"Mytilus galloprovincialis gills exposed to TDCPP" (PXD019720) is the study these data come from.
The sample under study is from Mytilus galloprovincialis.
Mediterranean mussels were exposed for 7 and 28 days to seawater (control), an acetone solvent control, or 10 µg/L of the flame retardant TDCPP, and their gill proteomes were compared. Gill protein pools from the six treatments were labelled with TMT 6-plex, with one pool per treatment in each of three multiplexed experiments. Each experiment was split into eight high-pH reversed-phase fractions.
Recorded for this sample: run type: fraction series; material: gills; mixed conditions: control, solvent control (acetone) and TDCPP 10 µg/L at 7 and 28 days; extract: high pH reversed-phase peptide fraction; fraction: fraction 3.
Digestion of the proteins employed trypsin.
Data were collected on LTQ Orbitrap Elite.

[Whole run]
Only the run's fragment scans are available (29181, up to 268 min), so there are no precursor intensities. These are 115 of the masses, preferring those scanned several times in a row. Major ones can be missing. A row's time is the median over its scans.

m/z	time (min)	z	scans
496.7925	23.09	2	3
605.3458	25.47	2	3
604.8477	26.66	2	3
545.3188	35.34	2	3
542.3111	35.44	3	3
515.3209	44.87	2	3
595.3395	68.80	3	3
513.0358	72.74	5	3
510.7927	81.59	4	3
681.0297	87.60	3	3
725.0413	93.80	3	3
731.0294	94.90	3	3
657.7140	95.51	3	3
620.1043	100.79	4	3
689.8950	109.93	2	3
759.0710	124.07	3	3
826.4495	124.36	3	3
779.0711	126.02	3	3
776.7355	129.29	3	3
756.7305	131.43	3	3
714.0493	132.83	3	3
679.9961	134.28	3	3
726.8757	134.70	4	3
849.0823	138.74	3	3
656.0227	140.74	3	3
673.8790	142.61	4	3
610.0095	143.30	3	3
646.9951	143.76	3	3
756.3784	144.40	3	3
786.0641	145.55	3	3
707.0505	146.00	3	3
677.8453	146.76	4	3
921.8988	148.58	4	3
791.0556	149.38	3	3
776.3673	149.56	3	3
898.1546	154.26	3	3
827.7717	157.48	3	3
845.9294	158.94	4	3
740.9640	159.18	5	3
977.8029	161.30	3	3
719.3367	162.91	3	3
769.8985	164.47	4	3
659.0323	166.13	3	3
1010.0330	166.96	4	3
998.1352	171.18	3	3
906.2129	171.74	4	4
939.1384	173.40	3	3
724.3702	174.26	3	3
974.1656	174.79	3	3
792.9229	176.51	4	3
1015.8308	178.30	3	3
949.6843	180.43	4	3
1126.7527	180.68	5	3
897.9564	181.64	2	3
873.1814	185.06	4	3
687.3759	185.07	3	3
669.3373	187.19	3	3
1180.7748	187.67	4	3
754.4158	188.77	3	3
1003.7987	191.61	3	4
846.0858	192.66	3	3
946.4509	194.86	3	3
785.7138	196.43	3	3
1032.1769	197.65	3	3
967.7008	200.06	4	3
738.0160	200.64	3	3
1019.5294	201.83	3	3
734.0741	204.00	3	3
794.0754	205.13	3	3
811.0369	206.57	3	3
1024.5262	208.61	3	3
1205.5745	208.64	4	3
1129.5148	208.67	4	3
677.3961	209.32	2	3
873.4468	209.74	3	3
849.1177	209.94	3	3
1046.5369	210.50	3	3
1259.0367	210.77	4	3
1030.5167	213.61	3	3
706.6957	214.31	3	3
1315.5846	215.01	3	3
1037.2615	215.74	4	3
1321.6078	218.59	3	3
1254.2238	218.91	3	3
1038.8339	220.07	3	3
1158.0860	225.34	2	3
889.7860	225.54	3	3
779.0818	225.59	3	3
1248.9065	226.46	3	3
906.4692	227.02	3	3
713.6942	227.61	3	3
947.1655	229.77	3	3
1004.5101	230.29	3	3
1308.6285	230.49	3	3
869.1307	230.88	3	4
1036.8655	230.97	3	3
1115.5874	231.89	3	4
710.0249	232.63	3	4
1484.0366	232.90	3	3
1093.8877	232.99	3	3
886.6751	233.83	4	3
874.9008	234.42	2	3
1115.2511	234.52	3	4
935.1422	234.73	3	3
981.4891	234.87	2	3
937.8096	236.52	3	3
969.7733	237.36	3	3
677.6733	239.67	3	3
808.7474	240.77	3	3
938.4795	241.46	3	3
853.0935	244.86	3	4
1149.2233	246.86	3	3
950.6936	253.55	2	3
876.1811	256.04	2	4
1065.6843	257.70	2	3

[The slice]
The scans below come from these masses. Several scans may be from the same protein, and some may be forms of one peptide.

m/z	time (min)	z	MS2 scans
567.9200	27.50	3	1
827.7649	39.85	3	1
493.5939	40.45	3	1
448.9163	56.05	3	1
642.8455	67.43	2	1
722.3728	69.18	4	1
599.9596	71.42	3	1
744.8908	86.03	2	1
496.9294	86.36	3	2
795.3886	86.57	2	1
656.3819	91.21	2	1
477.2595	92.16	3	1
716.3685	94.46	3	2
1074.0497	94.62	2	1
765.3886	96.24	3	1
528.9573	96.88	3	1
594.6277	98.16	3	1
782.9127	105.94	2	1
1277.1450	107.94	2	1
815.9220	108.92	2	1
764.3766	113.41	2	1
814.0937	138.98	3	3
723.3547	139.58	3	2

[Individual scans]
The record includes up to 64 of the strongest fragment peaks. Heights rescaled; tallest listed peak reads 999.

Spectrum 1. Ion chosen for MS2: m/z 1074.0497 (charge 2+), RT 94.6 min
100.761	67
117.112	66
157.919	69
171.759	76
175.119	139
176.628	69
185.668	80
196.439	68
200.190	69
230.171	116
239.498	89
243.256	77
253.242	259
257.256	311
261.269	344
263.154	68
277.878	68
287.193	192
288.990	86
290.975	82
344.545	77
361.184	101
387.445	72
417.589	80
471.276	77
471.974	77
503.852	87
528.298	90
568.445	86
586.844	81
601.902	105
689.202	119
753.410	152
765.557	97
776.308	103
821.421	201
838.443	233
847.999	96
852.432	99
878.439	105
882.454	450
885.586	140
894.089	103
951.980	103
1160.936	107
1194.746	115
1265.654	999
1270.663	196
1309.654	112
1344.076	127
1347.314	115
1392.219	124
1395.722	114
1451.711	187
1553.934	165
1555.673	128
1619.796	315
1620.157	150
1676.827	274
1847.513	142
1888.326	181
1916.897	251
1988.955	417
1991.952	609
What it could be:
1) (tmt)-GPSGPAGEP(ox)GSLGPP(ox)GPIGER [0.35]
Assigned peaks: y1 (175.119), y3 (361.184), y8 (838.443), y13 (1265.654), y15 (1451.711), y17 (1619.796), y18 (1676.827), b1 (287.193), b3 (471.276), b4 (528.298), b7 (753.410), b8 (882.454), b13 (1309.654), y8-NH3 (821.421), y9-NH3 (878.439), whole tag (230.171)

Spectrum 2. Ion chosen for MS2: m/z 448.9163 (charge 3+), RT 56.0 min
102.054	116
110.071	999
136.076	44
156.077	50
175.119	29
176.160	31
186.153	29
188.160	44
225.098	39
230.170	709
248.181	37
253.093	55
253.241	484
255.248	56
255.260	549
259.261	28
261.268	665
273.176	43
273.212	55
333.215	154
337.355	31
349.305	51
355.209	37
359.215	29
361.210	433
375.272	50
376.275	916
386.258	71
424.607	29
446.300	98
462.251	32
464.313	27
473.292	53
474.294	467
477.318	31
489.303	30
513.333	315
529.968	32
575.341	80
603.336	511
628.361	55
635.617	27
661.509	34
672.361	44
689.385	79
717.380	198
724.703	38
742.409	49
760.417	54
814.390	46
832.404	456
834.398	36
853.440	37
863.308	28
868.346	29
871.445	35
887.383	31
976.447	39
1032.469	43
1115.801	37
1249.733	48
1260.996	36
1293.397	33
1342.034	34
What it could be:
1) (tmt)-MLENDHK(tmt) [0.99]
Assigned peaks: y1 (376.275), y2 (513.333), y3 (628.361), y4 (742.409), y5 (871.445), b1 (361.210), b2 (474.294), b3 (603.336), b4 (717.380), b5 (832.404), y5-H2O (853.440), b5-H2O (814.390), a1 (333.215), a2 (446.300), a3 (575.341), a4 (689.385), internal DH-CO (225.098), internal DH (253.093), E immonium (102.054), H immonium (110.071), whole tag (230.170)

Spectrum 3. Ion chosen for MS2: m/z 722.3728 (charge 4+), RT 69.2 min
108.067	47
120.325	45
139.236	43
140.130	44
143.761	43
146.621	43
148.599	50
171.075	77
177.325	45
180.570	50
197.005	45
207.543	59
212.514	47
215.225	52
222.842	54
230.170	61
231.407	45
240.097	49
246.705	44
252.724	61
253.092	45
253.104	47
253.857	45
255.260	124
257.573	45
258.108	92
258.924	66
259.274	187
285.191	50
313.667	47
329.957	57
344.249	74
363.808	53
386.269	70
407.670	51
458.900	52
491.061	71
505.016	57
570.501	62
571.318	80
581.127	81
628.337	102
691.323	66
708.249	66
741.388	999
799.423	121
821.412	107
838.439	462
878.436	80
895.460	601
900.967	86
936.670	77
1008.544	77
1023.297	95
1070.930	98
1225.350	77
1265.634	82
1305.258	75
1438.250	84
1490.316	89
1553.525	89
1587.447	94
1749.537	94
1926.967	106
What it could be:
1) (tmt)-RGPSGERGPSGPAGEP(ox)GSLGPP(ox)GPIGER [0.35]
Assigned peaks: y5 (571.318), y6 (628.337), y7 (741.388), y8 (838.439), y9 (895.460), y10 (1008.544), y13 (1265.634), b1 (386.269), y8-NH3 (821.412), y9-NH3 (878.436), internal P(ox)G (171.075), internal AGE-H2O (240.097), internal AGE (258.108), whole tag (230.170)

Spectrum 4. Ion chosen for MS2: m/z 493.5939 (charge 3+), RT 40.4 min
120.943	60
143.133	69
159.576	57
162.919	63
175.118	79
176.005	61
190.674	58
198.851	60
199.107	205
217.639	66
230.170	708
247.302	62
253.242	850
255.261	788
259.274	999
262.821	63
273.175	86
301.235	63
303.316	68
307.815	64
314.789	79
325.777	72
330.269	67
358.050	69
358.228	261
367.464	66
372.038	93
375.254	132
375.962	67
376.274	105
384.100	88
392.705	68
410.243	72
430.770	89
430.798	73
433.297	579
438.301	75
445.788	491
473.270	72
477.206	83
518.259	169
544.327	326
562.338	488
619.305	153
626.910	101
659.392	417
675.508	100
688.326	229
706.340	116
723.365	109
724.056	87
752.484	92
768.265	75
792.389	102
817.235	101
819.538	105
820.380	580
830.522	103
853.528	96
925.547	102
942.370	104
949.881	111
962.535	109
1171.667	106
What it could be:
1) (tmt)-QC(cam)TSNPEGK(tmt) [0.99]
Assigned peaks: y1 (376.274), y2 (433.297), y3 (562.338), y4 (659.392), b1 (358.228), b2 (518.259), b3 (619.305), b4 (706.340), b5 (820.380), y3-H2O (544.327), b4-H2O (688.326), a5 (792.389), whole tag (230.170)

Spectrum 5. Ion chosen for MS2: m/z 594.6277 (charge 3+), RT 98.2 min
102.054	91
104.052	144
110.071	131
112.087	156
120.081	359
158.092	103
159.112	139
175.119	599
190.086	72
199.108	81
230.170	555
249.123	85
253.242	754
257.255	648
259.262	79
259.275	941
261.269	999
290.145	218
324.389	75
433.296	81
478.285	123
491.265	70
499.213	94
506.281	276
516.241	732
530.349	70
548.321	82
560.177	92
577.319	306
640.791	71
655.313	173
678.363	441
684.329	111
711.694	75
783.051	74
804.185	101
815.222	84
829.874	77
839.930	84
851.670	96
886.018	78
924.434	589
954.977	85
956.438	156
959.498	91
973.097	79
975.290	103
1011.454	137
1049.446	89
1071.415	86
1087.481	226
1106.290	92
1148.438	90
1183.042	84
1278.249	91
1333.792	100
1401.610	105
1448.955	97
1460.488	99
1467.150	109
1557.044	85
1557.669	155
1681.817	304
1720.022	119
What it could be:
1) (tmt)-FEATMDSVRPEDR [0.99]
Assigned peaks: y1 (175.119), y2 (290.145), y4 (516.241), b2 (506.281), b3 (577.319), b4 (678.363), b6 (924.434), y1-NH3 (158.092), y4-NH3 (499.213), y5-NH3 (655.313), y8-NH3 (956.438), y9-NH3 (1087.481), a2 (478.285), E immonium (102.054), M immonium (104.052), R-NH3 immonium (112.087), F immonium (120.081), whole tag (230.170)

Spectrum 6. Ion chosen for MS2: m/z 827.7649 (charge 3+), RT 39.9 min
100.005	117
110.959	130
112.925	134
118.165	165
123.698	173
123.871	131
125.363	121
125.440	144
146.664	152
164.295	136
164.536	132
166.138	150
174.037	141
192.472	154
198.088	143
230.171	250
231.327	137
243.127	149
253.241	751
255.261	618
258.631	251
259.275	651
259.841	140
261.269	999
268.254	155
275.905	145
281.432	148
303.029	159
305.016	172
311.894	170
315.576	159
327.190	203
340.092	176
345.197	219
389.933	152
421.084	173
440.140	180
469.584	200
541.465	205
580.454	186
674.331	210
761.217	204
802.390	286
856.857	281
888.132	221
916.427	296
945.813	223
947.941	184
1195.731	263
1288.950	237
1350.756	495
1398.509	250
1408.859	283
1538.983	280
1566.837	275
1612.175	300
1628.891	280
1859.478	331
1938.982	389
What it could be:
1) (tmt)-DSNQQNSQSAESQDK(tmt)K(tmt) [0.90]
Assigned peaks: y8 (1350.756), b1 (345.197), b4 (674.331), b5 (802.390), b6 (916.427), whole tag (230.171)

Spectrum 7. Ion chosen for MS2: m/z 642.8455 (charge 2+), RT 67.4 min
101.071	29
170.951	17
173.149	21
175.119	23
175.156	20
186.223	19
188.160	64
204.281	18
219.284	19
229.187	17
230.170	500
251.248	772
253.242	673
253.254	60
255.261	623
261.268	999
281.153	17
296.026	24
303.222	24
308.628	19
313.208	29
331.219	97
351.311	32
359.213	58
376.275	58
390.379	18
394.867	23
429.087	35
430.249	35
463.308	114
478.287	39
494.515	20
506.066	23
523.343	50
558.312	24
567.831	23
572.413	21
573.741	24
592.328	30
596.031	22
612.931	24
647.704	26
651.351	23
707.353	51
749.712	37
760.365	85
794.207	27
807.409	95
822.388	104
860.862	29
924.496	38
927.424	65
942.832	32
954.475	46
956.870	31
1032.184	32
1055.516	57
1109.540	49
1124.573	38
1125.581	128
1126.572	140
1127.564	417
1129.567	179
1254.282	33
What it could be:
1) (tmt)-TFNDDSK(tmt) [0.90]
Assigned peaks: y1 (376.275), y2 (463.308), y5 (807.409), y6 (954.475), b1 (331.219), b2 (478.287), b3 (592.328), b4 (707.353), b5 (822.388), a1 (303.222), whole tag (230.170)

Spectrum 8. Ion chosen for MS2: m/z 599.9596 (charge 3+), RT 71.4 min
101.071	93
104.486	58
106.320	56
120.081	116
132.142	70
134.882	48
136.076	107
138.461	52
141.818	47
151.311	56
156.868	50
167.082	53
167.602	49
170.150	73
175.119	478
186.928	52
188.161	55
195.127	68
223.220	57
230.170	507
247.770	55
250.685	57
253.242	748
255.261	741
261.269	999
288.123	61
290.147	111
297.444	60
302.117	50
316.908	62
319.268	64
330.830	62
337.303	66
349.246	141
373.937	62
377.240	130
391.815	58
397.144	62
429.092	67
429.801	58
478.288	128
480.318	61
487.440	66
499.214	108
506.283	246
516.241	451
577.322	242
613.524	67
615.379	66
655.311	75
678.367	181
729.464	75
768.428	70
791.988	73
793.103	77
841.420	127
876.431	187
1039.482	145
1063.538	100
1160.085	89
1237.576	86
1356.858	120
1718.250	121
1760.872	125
Compared with scan 5, this peptide measures about 16.00 Da heavier. The peaks in common include scan 5's b2, b3, b4, y1, y2 and y4.
What it could be:
1) (tmt)-FEATM(ox)DSVRPEDR [0.99]
Assigned peaks: y1 (175.119), y2 (290.147), y4 (516.241), b1 (377.240), b2 (506.283), b3 (577.322), b4 (678.367), y4-NH3 (499.214), y5-NH3 (655.311), y7-NH3 (841.420), b6-CH4SO (876.431), a1 (349.246), a2 (478.288), F immonium (120.081), whole tag (230.170)

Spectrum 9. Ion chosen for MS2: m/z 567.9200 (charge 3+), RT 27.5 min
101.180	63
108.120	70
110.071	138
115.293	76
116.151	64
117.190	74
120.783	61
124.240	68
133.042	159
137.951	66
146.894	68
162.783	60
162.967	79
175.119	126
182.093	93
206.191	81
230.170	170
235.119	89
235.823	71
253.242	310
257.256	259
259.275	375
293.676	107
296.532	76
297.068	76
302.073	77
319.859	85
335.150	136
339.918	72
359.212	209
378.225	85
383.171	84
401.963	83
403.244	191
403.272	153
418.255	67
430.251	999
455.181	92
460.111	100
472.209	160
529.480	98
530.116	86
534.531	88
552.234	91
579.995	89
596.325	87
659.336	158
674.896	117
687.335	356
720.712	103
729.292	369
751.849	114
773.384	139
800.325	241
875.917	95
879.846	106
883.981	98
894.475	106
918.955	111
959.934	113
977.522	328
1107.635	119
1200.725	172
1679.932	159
What it could be:
1) (tmt)-EAPC(cam)NTAC(cam)PHC(cam)R [0.99]
Assigned peaks: y1 (175.119), y2 (335.150), y3 (472.209), y5 (729.292), y6 (800.325), b1 (359.212), b2 (430.251), b4 (687.335), y3-NH3 (455.181), y4-NH3 (552.234), a4 (659.336), H immonium (110.071), C(cam) immonium (133.042), whole tag (230.170)

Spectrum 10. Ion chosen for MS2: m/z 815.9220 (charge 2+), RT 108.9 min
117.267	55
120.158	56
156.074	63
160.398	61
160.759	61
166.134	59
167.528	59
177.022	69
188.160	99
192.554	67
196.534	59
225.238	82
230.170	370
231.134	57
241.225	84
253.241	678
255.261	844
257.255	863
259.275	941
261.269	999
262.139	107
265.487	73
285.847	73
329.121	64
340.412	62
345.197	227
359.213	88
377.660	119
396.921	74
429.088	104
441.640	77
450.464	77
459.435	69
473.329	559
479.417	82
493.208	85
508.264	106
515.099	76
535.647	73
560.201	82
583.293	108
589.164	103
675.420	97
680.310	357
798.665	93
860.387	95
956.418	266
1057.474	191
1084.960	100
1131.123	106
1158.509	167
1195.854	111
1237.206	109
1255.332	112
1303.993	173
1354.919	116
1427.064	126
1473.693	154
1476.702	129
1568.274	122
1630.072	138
What it could be:
1) (tmt)-DYGDFETTPK(tmt) [0.99]
Assigned peaks: y2 (473.329), y4 (675.420), b1 (345.197), b2 (508.264), b4 (680.310), b6 (956.418), b7 (1057.474), b8 (1158.509), whole tag (230.170)

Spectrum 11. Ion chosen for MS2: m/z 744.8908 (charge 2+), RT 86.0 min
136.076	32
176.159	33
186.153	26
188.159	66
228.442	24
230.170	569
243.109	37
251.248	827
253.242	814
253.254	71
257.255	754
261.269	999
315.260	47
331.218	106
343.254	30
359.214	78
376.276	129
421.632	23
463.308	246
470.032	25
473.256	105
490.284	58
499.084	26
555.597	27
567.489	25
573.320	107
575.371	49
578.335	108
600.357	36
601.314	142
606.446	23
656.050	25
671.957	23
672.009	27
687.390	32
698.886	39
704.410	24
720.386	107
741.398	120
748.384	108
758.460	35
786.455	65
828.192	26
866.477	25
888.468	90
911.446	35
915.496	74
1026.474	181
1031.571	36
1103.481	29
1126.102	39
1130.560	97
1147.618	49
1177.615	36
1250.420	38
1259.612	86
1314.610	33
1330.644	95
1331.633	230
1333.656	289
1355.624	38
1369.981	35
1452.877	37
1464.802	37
What it could be:
1) (tmt)-ENQFYDSK(tmt) [0.99]
Assigned peaks: y1 (376.276), y2 (463.308), y3 (578.335), y4 (741.398), y5 (888.468), y7 (1130.560), b1 (359.214), b2 (473.256), b3 (601.314), b4 (748.384), b5 (911.446), b6 (1026.474), a1 (331.218), a3 (573.320), a4 (720.386), Y immonium (136.076), whole tag (230.170)

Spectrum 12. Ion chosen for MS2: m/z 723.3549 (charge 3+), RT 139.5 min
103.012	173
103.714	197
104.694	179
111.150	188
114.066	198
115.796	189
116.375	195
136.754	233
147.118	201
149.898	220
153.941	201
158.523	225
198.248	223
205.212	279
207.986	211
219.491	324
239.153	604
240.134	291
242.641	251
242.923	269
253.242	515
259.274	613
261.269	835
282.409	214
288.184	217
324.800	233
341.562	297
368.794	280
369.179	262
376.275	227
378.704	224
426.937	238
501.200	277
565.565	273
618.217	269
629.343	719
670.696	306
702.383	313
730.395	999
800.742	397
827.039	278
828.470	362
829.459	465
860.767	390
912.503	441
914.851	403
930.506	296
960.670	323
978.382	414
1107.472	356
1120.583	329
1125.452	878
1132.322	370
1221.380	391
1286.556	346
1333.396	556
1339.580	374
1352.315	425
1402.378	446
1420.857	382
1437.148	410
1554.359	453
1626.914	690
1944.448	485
What it could be:
1) (tmt)-VQGDTVTLFDNC(cam)EEVGR [0.90]
Assigned peaks: y8 (978.382), y9 (1125.452), y11 (1339.580), b4 (629.343), b5 (730.395), b6 (829.459), b7 (930.506), y9-H2O (1107.472), b7-H2O (912.503)

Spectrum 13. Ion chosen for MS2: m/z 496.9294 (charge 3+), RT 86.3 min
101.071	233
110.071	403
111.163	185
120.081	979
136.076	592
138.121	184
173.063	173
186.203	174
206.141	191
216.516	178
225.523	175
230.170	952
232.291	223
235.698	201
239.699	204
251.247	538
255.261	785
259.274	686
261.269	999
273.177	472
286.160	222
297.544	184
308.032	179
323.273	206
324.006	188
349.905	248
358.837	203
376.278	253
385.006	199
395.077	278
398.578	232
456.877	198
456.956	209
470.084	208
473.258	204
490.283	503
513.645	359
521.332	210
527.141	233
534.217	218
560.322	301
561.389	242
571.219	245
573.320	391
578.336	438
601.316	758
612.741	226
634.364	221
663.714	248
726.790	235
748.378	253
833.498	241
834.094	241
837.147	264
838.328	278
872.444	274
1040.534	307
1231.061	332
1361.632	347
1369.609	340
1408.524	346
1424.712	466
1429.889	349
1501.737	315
The same neutral mass as scan 11, at another charge and at about the same time. The peaks in common include scan 11's b2, b3, b4, y1 and y3.
What it could be:
1) (tmt)-ENQFYDSK(tmt) [0.90]
Assigned peaks: y1 (376.278), y3 (578.336), b2 (473.258), b3 (601.316), b4 (748.378), y3-H2O (560.322), a3 (573.320), Q immonium (101.071), F immonium (120.081), Y immonium (136.076), whole tag (230.170)

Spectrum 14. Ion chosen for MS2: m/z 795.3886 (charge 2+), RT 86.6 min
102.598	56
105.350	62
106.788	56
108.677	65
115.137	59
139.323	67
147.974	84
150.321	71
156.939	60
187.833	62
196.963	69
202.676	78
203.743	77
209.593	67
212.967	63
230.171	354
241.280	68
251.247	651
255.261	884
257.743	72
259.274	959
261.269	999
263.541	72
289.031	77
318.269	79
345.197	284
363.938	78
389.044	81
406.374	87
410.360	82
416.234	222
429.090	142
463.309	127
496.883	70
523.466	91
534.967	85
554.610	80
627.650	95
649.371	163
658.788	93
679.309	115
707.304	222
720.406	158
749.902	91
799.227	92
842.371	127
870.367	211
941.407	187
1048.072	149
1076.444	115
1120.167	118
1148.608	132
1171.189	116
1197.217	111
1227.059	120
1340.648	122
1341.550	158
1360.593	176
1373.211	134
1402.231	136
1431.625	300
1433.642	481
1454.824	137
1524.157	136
What it could be:
1) (tmt)-DAMC(cam)YAGESK(tmt) [0.90]
Assigned peaks: y2 (463.309), y4 (649.371), y5 (720.406), b1 (345.197), b2 (416.234), b4 (707.304), b5 (870.367), b6 (941.407), a4 (679.309), a5 (842.371), whole tag (230.171)

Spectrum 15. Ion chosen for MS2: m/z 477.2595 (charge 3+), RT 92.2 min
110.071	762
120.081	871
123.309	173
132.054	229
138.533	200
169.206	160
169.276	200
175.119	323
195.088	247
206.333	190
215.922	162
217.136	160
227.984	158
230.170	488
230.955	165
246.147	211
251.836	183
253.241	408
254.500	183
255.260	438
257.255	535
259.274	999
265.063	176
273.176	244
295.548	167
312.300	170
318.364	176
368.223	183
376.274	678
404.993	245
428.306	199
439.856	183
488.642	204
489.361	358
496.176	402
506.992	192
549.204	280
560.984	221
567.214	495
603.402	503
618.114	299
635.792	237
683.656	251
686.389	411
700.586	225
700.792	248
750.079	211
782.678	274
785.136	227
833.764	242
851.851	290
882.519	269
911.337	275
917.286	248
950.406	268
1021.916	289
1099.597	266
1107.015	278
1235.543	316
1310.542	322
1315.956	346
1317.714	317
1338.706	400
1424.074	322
What it could be:
1) HGGEDAFINIK(tmt) [0.99]
Assigned peaks: y1 (376.274), y2 (489.361), y3 (603.402), b2 (195.088), b5 (496.176), b6 (567.214), b6-H2O (549.204), H immonium (110.071), F immonium (120.081), whole tag (230.170)

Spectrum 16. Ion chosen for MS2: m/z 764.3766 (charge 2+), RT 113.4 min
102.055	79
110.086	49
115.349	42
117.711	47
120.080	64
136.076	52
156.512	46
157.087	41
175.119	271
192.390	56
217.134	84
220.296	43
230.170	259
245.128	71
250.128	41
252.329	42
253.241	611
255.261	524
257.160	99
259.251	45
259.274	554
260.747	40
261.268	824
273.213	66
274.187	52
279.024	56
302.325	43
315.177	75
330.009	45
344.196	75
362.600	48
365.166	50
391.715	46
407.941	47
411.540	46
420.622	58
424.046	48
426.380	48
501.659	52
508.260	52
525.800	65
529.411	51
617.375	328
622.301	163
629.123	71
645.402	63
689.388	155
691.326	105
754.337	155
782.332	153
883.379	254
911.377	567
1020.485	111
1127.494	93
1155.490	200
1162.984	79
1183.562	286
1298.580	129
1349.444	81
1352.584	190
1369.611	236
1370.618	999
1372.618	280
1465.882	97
What it could be:
1) (tmt)-DYNC(cam)EPFVVR [0.99]
Assigned peaks: y1 (175.119), y2 (274.187), y5 (617.375), y8 (1020.485), y9 (1183.562), b2 (508.260), b3 (622.301), b4 (782.332), b5 (911.377), b7 (1155.490), y2-NH3 (257.160), a4 (754.337), a5 (883.379), a7 (1127.494), internal PFV (344.196), E immonium (102.055), F immonium (120.080), Y immonium (136.076), whole tag (230.170)

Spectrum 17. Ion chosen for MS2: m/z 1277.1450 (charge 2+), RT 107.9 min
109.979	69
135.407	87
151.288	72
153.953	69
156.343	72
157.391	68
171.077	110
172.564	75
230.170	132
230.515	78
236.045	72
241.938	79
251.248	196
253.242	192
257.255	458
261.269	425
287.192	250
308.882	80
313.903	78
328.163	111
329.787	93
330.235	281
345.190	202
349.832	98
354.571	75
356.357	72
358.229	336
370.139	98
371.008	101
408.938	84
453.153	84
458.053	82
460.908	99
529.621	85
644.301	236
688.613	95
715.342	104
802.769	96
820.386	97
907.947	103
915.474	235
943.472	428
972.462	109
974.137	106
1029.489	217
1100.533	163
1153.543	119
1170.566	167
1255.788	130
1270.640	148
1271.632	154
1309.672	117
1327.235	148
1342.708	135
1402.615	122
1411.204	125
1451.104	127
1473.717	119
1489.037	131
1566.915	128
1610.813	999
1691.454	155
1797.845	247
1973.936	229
What it could be:
1) (tmt)-GAP(ox)GTQGEP(ox)GGIGLAGISGAP(ox)GEP(ox)GR [0.35]
Assigned peaks: y3 (345.190), y6 (644.301), y7 (715.342), y10 (972.462), y11 (1029.489), y12 (1100.533), y14 (1270.640), y18 (1610.813), b1 (287.192), b2 (358.229), b8 (943.472), b11 (1170.566), y3-NH3 (328.163), b11-NH3 (1153.543), a2 (330.235), a8 (915.474), whole tag (230.170), y14+i (1271.632)

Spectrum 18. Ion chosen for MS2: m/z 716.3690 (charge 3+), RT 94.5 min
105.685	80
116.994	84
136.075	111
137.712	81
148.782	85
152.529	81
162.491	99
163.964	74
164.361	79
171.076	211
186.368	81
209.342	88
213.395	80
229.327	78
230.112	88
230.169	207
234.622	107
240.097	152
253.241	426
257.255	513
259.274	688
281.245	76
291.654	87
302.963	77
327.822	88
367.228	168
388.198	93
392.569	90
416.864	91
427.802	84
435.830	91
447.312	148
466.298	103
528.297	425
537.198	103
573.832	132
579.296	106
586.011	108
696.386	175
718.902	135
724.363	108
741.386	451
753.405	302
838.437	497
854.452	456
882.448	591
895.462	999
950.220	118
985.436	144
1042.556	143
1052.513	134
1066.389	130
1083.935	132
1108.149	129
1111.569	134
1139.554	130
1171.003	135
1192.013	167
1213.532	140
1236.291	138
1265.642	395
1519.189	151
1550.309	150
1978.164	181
What it could be:
1) (tmt)-GPSGPAGEP(ox)GSLGPP(ox)GPIGER [0.35]
Assigned peaks: y7 (741.386), y8 (838.437), y9 (895.462), y13 (1265.642), b4 (528.297), b6 (696.386), b7 (753.405), b8 (882.448), b10 (1052.513), b11 (1139.554), y7-NH3 (724.363), a8 (854.452), whole tag (230.169)

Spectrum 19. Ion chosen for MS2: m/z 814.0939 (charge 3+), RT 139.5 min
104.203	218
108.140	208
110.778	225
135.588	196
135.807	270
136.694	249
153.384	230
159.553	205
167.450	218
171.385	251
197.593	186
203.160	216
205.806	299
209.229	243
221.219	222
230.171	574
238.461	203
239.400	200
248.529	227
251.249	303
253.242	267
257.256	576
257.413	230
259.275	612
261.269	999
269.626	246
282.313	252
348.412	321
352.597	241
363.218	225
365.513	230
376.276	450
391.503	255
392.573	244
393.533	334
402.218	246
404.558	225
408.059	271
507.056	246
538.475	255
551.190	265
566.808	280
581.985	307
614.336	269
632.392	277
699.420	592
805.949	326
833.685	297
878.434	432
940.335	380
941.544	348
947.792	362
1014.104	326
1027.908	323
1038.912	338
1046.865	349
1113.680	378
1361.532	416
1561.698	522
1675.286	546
What it could be: unknown

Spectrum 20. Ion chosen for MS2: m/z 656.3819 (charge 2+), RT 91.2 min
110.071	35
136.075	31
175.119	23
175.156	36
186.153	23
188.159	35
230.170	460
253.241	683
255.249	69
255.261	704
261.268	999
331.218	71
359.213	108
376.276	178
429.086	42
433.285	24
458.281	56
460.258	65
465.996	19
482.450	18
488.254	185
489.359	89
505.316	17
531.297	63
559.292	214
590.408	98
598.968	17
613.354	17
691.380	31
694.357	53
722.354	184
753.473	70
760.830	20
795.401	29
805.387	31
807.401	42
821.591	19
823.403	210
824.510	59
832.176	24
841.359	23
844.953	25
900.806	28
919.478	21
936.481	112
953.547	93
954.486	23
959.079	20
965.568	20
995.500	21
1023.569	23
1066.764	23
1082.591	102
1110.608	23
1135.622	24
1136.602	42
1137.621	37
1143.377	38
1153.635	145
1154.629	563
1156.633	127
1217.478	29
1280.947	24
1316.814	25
What it could be:
1) (tmt)-EEAYTLK(tmt) [0.99]
Assigned peaks: y1 (376.276), y2 (489.359), y3 (590.408), y4 (753.473), y5 (824.510), y6 (953.547), b1 (359.213), b2 (488.254), b3 (559.292), b4 (722.354), b5 (823.403), b6 (936.481), b5-H2O (805.387), a1 (331.218), a2 (460.258), a3 (531.297), a4 (694.357), Y immonium (136.075), whole tag (230.170)

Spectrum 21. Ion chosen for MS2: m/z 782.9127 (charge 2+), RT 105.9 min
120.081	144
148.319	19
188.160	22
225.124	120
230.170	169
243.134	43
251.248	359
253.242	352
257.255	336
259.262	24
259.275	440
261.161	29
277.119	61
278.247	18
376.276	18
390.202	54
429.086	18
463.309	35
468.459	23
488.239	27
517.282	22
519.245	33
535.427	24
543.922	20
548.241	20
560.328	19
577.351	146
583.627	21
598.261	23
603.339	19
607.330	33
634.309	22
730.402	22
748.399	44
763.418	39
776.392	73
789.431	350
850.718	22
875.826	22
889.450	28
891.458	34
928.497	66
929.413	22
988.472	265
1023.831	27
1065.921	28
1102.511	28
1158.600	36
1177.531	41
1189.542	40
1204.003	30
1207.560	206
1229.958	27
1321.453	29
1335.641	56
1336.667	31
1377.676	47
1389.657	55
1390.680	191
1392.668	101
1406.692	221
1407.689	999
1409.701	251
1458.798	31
What it could be:
1) (ac)-SLFETRPDNSK(tmt) [0.99]
Assigned peaks: y1 (376.276), y2 (463.309), y3 (577.351), y5 (789.431), b2 (243.134), b3 (390.202), b4 (519.245), b6 (776.392), b8 (988.472), b9 (1102.511), b10 (1189.542), y3-NH3 (560.328), y6-NH3 (928.497), y8-NH3 (1158.600), b2-H2O (225.124), a6 (748.399), F immonium (120.081), whole tag (230.170)

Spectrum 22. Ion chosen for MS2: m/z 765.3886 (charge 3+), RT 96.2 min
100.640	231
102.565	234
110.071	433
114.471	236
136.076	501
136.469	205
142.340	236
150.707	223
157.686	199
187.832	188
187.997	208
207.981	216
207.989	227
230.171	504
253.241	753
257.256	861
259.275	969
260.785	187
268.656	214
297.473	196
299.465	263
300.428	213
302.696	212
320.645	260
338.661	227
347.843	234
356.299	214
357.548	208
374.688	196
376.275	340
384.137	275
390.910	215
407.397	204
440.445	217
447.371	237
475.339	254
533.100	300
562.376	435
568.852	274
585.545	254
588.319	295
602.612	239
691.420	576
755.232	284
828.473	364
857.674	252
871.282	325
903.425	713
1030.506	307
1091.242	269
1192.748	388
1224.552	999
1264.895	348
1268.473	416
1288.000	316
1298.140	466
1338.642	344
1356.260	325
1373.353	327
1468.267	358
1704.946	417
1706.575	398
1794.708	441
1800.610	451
What it could be:
1) (tmt)-EQTEGEYSALEHESVK(tmt) [0.99]
Assigned peaks: y1 (376.275), y2 (475.339), y3 (562.376), y4 (691.420), y5 (828.473), b3 (588.319), b6 (903.425), b9 (1224.552), H immonium (110.071), Y immonium (136.076), whole tag (230.171)

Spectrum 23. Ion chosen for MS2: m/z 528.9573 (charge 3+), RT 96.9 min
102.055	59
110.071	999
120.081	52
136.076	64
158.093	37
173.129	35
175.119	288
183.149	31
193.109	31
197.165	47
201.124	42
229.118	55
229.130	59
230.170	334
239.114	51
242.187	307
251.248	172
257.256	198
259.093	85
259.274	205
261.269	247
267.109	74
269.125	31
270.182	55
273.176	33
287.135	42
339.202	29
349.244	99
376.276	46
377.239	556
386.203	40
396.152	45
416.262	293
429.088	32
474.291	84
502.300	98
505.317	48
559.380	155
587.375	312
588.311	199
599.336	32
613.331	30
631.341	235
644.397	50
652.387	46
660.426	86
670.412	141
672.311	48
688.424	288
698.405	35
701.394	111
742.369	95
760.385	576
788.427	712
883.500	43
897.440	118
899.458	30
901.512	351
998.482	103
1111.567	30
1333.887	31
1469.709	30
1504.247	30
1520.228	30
What it could be:
1) (tmt)-FPLTHEEVVER [0.99]
Assigned peaks: y1 (175.119), y4 (502.300), y5 (631.341), y6 (760.385), y7 (897.440), y8 (998.482), y9 (1111.567), b1 (377.239), b2 (474.291), b3 (587.375), b4 (688.424), y1-NH3 (158.093), y2-NH3 (287.135), y3-NH3 (386.203), y5-H2O (613.331), y6-H2O (742.369), b4-H2O (670.412), a1 (349.244), a3 (559.380), a4 (660.426), internal EV-CO (201.124), internal EV (229.118), internal TH (239.114), internal EE (259.093), internal HE (267.109), internal HEE (396.152), E immonium (102.055), H immonium (110.071), F immonium (120.081), whole tag (230.170)

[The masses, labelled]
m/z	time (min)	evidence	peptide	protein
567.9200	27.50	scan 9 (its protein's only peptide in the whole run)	(tmt)-EAPC(cam)NTAC(cam)PHC(cam)R	Lipopolysaccharide-induced TNF factor 2-a (W5XU93) (rests on one peptide)
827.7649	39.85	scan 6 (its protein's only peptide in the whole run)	(tmt)-DSNQQNSQSAESQDK(tmt)K(tmt)	Caprin-1 (A0A8B6D5B7) (rests on one peptide)
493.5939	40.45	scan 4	(tmt)-QC(cam)TSNPEGK(tmt)	EF-hand domain-containing protein 1 (A0A8B6DR40)
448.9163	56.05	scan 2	(tmt)-MLENDHK(tmt)	EF-hand domain-containing protein 1 (A0A8B6DR40)
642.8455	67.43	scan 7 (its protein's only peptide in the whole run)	(tmt)-TFNDDSK(tmt)	Tensin (A0A8B6H8R7) (rests on one peptide)
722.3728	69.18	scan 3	(tmt)-RGPSGERGPSGPAGEP(ox)GSLGPP(ox)GPIGER (only a guess)	Collagen, type I, alpha (A0A8B6F890), if the peptide is right
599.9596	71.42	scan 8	(tmt)-FEATM(ox)DSVRPEDR	EF-hand domain-containing protein 1 (A0A8B6DR40)
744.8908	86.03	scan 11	(tmt)-ENQFYDSK(tmt)	Clathrin heavy chain (A0A8B6GYC9)
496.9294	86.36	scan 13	(tmt)-ENQFYDSK(tmt)	Clathrin heavy chain (A0A8B6GYC9)
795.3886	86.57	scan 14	(tmt)-DAMC(cam)YAGESK(tmt)	Clathrin heavy chain (A0A8B6GYC9)
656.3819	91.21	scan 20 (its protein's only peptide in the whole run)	(tmt)-EEAYTLK(tmt)	Uncharacterized protein (A0A8B6H8R6) (rests on one peptide)
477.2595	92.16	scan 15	HGGEDAFINIK(tmt)	Uncharacterized protein (A0A8B6ES13)
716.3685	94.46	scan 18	(tmt)-GPSGPAGEP(ox)GSLGPP(ox)GPIGER (only a guess)	Collagen, type I, alpha (A0A8B6F890), if the peptide is right
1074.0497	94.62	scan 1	(tmt)-GPSGPAGEP(ox)GSLGPP(ox)GPIGER (only a guess)	Collagen, type I, alpha (A0A8B6F890), if the peptide is right
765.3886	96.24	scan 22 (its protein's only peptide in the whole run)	(tmt)-EQTEGEYSALEHESVK(tmt)	Isocitrate dehydrogenase [NAD] subunit, mitochondrial (A0A8B6BIP2) (rests on one peptide)
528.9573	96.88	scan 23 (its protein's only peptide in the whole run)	(tmt)-FPLTHEEVVER	Leucine-rich repeat-containing protein 71 (A0A8B6HPP0) (rests on one peptide)
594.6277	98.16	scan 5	(tmt)-FEATMDSVRPEDR	EF-hand domain-containing protein 1 (A0A8B6DR40)
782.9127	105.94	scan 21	(ac)-SLFETRPDNSK(tmt)	Uncharacterized protein (A0A8B6ES13)
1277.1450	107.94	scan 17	(tmt)-GAP(ox)GTQGEP(ox)GGIGLAGISGAP(ox)GEP(ox)GR (only a guess)	Collagen, type I, alpha (A0A8B6F890), if the peptide is right
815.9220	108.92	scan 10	(tmt)-DYGDFETTPK(tmt)	Uncharacterized protein (A0A8B6DTP8)
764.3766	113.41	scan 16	(tmt)-DYNC(cam)EPFVVR	Uncharacterized protein (A0A8B6DTP8)
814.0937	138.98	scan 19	unlabelled	-
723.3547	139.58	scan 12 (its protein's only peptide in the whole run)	(tmt)-VQGDTVTLFDNC(cam)EEVGR	Collagen, type XVIII, alpha (A0A8B6F7Q1) (rests on one peptide)

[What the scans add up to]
- Scans 2, 4, 5 and 8: 3 peptides of EF-hand domain-containing protein 1 (MGAL_10B034900, A0A8B6DR40). These scans cover residues 1564-1570, 1574-1586 and 1773-1781 of its 1794 residues.
- Scans 10 and 16: 2 peptides of Uncharacterized protein (MGAL_10B028609, A0A8B6DTP8). These scans cover residues 184-193 and 402-411 of its 476 residues.
- Scans 11, 13 and 14: 2 peptides of Clathrin heavy chain (MGAL_10B026917, A0A8B6GYC9). These scans cover residues 902-909 and 1542-1551 of its 1681 residues.
- Scans 15 and 21: 2 peptides of Uncharacterized protein (MGAL_10B018108, A0A8B6ES13). These scans cover residues 2-12 and 230-240 of its 252 residues.